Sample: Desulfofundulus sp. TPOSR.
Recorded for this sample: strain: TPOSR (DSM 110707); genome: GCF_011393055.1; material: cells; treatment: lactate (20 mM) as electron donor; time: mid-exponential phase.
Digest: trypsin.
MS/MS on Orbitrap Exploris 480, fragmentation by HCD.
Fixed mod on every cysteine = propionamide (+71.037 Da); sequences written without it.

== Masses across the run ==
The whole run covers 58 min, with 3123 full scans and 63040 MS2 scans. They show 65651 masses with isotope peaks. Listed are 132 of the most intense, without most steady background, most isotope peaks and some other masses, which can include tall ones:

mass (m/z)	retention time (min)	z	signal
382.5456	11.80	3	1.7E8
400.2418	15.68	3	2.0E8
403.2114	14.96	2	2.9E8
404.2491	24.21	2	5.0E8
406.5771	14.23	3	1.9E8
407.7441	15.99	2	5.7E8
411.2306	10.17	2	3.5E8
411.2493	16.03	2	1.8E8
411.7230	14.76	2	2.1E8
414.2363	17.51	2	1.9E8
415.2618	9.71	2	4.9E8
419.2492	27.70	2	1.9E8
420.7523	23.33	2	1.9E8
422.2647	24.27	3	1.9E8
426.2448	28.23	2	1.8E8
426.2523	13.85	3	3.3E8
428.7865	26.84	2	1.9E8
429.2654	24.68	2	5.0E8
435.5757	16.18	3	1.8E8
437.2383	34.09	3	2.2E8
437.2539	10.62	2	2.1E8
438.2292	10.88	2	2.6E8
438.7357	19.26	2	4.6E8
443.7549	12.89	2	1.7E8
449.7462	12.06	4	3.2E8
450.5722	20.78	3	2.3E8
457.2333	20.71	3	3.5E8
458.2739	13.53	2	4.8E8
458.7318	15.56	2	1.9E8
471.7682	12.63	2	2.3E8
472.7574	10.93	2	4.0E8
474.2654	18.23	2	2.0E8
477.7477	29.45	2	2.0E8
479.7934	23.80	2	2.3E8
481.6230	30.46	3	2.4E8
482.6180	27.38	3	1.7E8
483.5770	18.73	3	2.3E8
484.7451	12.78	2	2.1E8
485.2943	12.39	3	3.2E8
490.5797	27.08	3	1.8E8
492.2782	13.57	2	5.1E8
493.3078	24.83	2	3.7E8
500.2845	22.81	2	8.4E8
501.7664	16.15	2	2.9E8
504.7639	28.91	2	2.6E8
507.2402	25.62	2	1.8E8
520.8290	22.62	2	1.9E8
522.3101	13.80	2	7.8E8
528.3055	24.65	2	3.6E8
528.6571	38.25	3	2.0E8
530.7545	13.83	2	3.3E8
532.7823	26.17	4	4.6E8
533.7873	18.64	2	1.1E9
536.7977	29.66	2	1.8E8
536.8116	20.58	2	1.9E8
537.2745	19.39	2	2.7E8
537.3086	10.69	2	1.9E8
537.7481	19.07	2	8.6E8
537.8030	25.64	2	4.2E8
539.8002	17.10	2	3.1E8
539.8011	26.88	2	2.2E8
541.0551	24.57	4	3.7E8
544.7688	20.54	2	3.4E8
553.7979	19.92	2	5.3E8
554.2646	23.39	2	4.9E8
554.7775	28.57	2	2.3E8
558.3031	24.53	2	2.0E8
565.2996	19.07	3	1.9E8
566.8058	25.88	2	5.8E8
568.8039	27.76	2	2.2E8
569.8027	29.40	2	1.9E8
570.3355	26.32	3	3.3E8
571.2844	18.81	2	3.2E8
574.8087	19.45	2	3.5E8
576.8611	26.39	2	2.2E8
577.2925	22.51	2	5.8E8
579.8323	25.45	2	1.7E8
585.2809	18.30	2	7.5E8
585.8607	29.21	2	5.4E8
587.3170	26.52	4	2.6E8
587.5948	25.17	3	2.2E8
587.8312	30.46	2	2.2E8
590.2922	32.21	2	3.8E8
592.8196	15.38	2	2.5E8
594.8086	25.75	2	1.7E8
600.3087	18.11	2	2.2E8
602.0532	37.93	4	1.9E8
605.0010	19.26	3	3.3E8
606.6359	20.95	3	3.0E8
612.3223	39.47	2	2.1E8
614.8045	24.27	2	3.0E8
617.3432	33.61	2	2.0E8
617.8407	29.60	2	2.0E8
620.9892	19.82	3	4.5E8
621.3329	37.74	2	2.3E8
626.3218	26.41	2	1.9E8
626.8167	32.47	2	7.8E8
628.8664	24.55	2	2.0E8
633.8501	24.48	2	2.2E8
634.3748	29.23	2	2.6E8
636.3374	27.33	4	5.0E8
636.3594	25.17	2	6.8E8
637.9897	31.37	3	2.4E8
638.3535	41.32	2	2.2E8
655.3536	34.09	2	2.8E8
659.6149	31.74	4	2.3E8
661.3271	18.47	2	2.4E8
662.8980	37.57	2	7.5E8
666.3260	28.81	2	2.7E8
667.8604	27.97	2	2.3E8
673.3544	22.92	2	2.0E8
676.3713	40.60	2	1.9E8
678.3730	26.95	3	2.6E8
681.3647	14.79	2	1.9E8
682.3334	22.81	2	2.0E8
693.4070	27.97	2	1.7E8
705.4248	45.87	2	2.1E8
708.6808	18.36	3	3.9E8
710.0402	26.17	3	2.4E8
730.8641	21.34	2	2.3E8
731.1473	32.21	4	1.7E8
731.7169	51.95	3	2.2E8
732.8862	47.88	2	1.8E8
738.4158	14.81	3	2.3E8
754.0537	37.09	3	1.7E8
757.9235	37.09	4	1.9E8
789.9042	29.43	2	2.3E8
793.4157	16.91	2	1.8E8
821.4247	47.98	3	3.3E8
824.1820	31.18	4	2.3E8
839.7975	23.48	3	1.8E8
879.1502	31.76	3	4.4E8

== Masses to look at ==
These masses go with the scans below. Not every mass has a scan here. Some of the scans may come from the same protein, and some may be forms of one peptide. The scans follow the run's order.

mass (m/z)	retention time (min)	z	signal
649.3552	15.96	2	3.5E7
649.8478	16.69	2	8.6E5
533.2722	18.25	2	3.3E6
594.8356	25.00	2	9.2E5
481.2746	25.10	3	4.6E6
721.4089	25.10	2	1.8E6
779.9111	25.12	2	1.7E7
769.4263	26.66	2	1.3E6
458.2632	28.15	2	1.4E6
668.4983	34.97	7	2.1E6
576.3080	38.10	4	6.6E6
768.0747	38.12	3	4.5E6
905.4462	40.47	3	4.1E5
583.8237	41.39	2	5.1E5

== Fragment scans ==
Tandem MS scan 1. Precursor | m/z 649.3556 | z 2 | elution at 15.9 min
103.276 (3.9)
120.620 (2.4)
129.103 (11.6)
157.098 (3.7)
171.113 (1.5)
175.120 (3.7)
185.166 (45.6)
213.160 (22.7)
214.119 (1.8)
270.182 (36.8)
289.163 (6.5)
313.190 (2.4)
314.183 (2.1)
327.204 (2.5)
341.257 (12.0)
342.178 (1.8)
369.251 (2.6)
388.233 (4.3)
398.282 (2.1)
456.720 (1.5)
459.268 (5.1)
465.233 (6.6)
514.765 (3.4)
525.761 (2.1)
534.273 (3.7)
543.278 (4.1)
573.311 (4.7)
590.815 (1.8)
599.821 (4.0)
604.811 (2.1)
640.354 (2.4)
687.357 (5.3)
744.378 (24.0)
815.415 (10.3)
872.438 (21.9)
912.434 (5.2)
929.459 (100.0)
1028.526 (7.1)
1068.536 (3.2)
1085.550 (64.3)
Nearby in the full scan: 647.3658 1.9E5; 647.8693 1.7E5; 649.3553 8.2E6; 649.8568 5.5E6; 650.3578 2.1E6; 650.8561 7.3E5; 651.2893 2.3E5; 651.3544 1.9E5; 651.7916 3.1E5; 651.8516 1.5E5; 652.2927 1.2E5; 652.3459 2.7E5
Leading candidate: VIGVGGAGNNAVNR (firm)
Fragment assignments:
175.120: y1
289.163: y2
388.233: y3
459.268: y4
573.311: y5
687.357: y6
744.378: y7
815.415: y8
872.438: y9
929.459: y10
465.233: y10^2
1028.526: y11
514.765: y11^2
1085.550: y12
543.278: y12^2
599.821: y13^2
213.160: b2
270.182: b3
369.251: b4
912.434: y10-NH3
456.720: y10-NH3^2
185.166: a2
341.257: a4
640.354: p-H2O^2
129.103: int. GV-CO
157.098: int. GV
171.113: int. IG
214.119: int. VN
327.204: int. IGVG

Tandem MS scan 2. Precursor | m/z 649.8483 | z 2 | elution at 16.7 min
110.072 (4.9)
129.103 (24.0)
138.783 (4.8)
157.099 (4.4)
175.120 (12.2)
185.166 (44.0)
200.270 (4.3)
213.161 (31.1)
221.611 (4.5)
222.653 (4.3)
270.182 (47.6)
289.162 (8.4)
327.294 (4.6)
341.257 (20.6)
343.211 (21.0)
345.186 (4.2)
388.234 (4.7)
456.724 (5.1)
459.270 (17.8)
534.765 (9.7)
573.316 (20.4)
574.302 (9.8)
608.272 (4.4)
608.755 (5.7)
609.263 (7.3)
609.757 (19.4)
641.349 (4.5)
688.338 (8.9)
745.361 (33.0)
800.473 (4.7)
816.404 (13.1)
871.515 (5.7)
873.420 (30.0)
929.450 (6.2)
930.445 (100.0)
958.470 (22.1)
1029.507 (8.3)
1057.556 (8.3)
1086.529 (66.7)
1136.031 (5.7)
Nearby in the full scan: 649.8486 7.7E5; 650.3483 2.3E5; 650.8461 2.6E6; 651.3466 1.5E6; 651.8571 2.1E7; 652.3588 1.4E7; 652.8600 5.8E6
Against scan 1, the neutral mass is about 0.99 Da heavier. Recurring here: scan 1's b2, b3, y1, y2, y3, y4 and y5. Moved by the same mass: that scan's y6 to 688.338, y7 to 745.361, y8 to 816.404, y9 to 873.420, y10 to 930.445.
Leading candidate: VIGVGGAGN[Deamidated]NAVNR (tentative); else VIGVGGAGNN[Deamidated]AVNR (tentative)
Fragment assignments (top candidate):
175.120: y1
289.162: y2
388.234: y3
459.270: y4
573.316: y5
688.338: y6
745.361: y7
816.404: y8
873.420: y9
930.445: y10
1029.507: y11
1086.529: y12
213.161: b2
270.182: b3
185.166: a2
129.103: int. GV-CO
157.099: int. GV

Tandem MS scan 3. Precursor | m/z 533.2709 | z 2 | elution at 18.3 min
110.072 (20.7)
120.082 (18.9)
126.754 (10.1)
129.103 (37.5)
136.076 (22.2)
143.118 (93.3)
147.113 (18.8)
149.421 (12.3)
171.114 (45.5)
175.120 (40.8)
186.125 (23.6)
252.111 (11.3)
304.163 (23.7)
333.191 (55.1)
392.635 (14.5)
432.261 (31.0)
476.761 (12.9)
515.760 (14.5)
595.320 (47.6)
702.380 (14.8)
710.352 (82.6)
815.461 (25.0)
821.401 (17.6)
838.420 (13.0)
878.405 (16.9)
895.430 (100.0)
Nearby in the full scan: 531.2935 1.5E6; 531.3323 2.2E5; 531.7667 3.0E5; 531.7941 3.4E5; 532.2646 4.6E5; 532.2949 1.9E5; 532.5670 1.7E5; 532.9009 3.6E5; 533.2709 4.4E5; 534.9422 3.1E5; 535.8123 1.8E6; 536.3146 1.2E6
Leading candidate: GLGQDYVGTR (firm)
Fragment assignments:
175.120: y1
333.191: y3
432.261: y4
595.320: y5
710.352: y6
838.420: y7
895.430: y8
171.114: b2
878.405: y8-NH3
143.118: a2
136.076: imm(Y)

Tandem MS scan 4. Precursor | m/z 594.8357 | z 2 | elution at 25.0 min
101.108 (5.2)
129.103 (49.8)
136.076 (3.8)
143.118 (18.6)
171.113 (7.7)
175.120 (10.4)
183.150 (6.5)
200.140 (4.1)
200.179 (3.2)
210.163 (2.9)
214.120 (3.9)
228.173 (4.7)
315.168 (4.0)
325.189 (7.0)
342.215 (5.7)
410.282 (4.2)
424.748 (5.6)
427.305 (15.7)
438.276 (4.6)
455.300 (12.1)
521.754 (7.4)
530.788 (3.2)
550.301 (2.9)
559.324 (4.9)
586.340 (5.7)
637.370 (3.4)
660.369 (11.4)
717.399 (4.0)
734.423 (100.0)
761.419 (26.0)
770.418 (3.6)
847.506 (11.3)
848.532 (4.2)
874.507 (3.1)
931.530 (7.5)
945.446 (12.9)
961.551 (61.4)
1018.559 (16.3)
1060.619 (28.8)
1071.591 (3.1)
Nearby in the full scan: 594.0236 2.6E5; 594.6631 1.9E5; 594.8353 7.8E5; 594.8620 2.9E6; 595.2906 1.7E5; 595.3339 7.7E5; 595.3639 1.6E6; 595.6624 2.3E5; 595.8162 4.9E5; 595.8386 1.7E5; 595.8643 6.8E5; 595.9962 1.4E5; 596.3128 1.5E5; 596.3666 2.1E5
Leading candidate: GISGLTTAEIAR (firm)
Fragment assignments:
175.120: y1
559.324: y5
660.369: y6
761.419: y7
874.507: y8
931.530: y9
1018.559: y10
171.113: b2
315.168: b4
342.215: y3-NH3
143.118: a2
Another precursor seems to contribute: KVNIPSYLVR [z=2] - b2 228.173, b4 455.300, y5 637.370, y6 734.423, y7 847.506, y8 961.551, y9 1060.619

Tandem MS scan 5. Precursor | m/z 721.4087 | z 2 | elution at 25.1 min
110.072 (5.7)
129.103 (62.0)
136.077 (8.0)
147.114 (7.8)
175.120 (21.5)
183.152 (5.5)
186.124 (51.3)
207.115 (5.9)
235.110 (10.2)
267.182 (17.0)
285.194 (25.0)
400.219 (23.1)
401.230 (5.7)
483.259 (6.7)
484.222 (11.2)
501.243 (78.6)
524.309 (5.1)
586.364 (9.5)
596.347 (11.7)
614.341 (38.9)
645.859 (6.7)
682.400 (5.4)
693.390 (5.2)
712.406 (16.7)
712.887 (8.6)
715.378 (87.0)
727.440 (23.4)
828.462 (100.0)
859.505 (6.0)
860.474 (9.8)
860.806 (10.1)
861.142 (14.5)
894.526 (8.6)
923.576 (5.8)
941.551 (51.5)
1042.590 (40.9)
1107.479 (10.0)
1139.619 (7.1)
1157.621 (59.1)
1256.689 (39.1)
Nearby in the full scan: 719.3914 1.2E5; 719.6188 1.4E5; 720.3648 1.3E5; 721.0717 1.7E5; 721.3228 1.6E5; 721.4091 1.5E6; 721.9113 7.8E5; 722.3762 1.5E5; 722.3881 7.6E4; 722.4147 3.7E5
Leading candidate: GKVDTLITIPNDR (firm)
Fragment assignments:
175.120: y1
501.243: y4
715.378: y6
828.462: y7
1042.590: y9
1157.621: y10
1256.689: y11
186.124: b2
285.194: b3
400.219: b4
727.440: b7
484.222: y4-NH3
1139.619: y10-H2O
267.182: b3-H2O
483.259: b5-H2O
596.347: b6-H2O
712.406: p-H2O^2
712.887: p-NH3^2

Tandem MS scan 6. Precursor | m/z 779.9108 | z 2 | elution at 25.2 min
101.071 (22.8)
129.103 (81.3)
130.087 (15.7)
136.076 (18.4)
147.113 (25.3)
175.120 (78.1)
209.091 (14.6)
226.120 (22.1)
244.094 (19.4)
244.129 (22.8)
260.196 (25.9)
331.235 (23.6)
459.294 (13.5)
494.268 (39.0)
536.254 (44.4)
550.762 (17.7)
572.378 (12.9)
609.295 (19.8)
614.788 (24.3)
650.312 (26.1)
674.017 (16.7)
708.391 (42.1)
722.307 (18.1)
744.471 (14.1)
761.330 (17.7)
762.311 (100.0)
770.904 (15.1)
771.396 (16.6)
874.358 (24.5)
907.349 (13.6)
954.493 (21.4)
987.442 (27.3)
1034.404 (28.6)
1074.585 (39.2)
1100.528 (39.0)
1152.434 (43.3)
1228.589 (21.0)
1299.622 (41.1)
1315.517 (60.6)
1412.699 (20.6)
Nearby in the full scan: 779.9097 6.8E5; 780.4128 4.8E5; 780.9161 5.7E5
Leading candidate: AAEESRDDIIQALK (good)
Fragment assignments:
147.113: y1
260.196: y2
331.235: y3
459.294: y4
572.378: y5
874.358: b8
987.442: b9
1100.528: b10
550.762: b10^2
1228.589: b11
614.788: b11^2
1299.622: b12
650.312: b12^2
1412.699: b13
129.103: y1-H2O
130.087: y1-NH3
244.129: a3
770.904: p-H2O^2
771.396: p-NH3^2
101.071: imm(Q)

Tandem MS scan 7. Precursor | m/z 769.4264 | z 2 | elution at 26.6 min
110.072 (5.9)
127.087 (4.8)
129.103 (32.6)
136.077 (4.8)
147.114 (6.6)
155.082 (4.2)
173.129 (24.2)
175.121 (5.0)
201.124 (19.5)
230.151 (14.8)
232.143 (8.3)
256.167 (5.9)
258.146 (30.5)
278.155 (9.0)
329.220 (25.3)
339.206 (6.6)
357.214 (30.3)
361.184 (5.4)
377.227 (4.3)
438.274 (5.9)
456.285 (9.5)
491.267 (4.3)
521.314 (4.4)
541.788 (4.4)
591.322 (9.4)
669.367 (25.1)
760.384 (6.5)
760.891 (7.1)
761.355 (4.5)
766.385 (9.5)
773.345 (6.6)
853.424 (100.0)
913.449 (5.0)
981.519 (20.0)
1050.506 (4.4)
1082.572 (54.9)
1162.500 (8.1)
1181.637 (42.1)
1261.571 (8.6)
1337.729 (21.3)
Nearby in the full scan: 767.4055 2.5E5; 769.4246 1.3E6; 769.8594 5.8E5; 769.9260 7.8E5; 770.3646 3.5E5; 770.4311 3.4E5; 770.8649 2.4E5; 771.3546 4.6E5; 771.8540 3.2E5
Leading candidate: TVGVVTKPFTFEGR (firm)
Fragment assignments:
175.121: y1
232.143: y2
361.184: y3
853.424: y7
981.519: y8
491.267: y8^2
1082.572: y9
541.788: y9^2
1181.637: y10
591.322: y10^2
1337.729: y12
669.367: y12^2
201.124: b2
258.146: b3
357.214: b4
456.285: b5
339.206: b4-H2O
438.274: b5-H2O
173.129: a2
230.151: a3
329.220: a4
256.167: int. VGV

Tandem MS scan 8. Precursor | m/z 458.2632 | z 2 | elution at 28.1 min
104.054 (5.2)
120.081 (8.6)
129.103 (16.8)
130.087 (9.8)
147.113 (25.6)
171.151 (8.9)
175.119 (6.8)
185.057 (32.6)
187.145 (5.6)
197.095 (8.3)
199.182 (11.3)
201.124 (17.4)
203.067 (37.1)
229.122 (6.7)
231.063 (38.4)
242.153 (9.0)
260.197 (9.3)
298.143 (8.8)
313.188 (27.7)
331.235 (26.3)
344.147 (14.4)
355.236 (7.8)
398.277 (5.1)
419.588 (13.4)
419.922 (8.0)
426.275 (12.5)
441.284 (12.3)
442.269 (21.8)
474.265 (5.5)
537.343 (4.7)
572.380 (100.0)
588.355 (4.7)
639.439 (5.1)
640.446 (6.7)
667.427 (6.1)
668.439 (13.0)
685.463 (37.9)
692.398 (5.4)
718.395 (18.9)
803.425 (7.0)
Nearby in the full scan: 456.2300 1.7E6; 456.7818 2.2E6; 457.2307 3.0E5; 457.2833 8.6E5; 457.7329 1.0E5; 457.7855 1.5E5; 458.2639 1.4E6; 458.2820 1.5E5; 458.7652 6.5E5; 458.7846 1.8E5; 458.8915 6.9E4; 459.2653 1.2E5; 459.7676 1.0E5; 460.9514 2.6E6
Relative to scan 6, this peptide measures about 643.30 Da lighter. Recurring here: scan 6's y1, y2, y3 and y5. Moved by the same mass: scan 6's b8 to 231.063 (b2 here), b9 to 344.147 (b3 here).
Leading candidate: DDIIQALK (firm)
Fragment assignments:
147.113: y1
260.197: y2
331.235: y3
572.380: y5
685.463: y6
231.063: b2
344.147: b3
129.103: y1-H2O
130.087: y1-NH3
441.284: y4-H2O
442.269: y4-NH3
668.439: y6-NH3
203.067: a2
201.124: int. DI-CO
229.122: int. DI
242.153: int. IQ
313.188: int. IQA
355.236: int. IIQ
426.275: int. IIQA

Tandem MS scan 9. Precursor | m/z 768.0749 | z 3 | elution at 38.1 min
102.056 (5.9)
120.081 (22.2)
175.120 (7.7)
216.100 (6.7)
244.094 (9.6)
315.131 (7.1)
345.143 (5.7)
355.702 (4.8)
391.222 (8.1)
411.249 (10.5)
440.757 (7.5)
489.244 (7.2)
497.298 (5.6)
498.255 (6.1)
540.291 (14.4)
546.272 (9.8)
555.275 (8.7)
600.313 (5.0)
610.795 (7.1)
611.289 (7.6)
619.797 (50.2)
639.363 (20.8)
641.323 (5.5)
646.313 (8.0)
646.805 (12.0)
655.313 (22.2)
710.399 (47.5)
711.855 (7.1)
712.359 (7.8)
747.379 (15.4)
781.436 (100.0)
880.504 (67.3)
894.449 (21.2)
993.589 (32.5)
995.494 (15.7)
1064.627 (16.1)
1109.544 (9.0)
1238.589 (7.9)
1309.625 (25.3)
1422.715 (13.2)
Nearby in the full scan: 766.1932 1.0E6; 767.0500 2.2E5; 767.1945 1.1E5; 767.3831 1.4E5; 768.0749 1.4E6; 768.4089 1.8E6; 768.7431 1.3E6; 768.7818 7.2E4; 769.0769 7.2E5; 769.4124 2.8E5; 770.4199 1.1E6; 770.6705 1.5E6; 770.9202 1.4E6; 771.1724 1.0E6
Leading candidate: AIRDGSFFTNEALVAAVEHVR (firm)
Fragment assignments:
175.120: y1
411.249: y3
540.291: y4
639.363: y5
710.399: y6
355.702: y6^2
781.436: y7
391.222: y7^2
880.504: y8
440.757: y8^2
993.589: y9
497.298: y9^2
1064.627: y10
600.313: b6
747.379: b7
894.449: b8
995.494: b9
498.255: b9^2
1109.544: b10
555.275: b10^2
1238.589: b11
619.797: b11^2
1309.625: b12
655.313: b12^2
1422.715: b13
711.855: b13^2
489.244: b9-H2O^2
546.272: b10-H2O^2
610.795: b11-H2O^2
611.289: b11-NH3^2
646.313: b12-H2O^2
646.805: b12-NH3^2
216.100: int. TN
244.094: int. NE
315.131: int. NEA
345.143: int. TNE
102.056: imm(E)
120.081: imm(F)
712.359: b13^2 isotope

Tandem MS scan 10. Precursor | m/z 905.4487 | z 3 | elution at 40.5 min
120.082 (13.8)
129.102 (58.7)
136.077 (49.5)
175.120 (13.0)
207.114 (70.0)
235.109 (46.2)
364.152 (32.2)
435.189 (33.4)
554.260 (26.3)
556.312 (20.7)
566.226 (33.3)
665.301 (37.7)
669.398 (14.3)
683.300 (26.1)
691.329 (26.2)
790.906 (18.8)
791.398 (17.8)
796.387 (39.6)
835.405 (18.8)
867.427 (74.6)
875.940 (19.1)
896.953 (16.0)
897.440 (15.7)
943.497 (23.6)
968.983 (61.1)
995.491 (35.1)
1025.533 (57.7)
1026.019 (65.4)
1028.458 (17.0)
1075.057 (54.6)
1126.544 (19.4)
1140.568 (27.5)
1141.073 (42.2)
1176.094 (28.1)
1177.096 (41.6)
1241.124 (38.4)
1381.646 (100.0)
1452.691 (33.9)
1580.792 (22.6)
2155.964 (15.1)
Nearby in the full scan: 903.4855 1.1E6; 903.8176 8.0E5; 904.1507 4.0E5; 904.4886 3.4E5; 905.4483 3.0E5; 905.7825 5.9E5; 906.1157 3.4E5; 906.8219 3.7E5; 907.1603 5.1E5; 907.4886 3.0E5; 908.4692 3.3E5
Leading candidate: AYEAMVLGEGLKAPSAM[Oxidation]QALEEAYR (firm)
Fragment assignments:
175.120: y1
1381.646: y12
691.329: y12^2
1452.691: y13
1580.792: y14
875.940: y16^2
968.983: y18^2
1025.533: y19^2
1075.057: y20^2
1140.568: y21^2
1176.094: y22^2
235.109: b2
364.152: b3
435.189: b4
566.226: b5
665.301: b6
835.405: b8
867.427: y16-NH3^2
207.114: a2
136.077: imm(Y)
1141.073: y21^2 isotope

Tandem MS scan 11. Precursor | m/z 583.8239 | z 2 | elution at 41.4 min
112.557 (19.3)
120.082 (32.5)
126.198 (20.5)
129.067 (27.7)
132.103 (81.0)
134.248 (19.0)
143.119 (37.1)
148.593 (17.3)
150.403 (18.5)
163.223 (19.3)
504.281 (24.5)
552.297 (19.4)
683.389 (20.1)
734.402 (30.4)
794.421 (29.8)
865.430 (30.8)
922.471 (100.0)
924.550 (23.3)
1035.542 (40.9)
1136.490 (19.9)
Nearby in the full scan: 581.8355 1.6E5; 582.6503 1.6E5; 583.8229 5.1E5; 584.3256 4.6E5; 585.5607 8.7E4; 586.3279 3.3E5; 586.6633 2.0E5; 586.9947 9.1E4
Leading candidate: AGNGALHLMGLL (firm)
Fragment assignments:
132.103: y1
683.389: y6
924.550: y9
129.067: b2
734.402: b8
865.430: b9
922.471: b10
1035.542: b11

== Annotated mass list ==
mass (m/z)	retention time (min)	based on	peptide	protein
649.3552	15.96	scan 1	VIGVGGAGNNAVNR	ftsZ
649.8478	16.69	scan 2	VIGVGGAGN[Deamidated]NAVNR (site uncertain)	ftsZ
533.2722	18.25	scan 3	GLGQDYVGTR	DUF2148 domain-containing protein (A0A6N7IMN8)
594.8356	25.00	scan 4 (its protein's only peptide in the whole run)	GISGLTTAEIAR	TetR family transcriptional regulator (A0A6N7IV82) (rests on one peptide)
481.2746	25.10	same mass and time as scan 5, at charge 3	GKVDTLITIPNDR	ftsZ
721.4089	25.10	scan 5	GKVDTLITIPNDR	ftsZ
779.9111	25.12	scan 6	AAEESRDDIIQALK	ftsZ
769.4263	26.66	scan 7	TVGVVTKPFTFEGR	ftsZ
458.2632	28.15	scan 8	DDIIQALK	ftsZ
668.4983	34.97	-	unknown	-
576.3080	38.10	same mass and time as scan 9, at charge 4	AIRDGSFFTNEALVAAVEHVR	gpmI
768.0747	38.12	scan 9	AIRDGSFFTNEALVAAVEHVR	gpmI
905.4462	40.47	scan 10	AYEAMVLGEGLKAPSAM[Oxidation]QALEEAYR	gpmI
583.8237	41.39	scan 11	AGNGALHLMGLL	gpmI

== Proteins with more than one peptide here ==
- Scans 1, 2, 5, 6, 7 and 8: 5 peptides of Cell division protein FtsZ (ftsZ, A0A1M6CE60, Desulfofundulus thermosubterraneus). These scans cover residues 16-29, 81-94, 128-141 and 156-168 of its 350 residues.
- Scans 9, 10 and 11: 3 peptides of 2,3-bisphosphoglycerate-independent phosphoglycerate mutase (gpmI, A0A1M6C4R3, Desulfofundulus thermosubterraneus). These scans cover residues 87-119 and 203-227 of its 515 residues.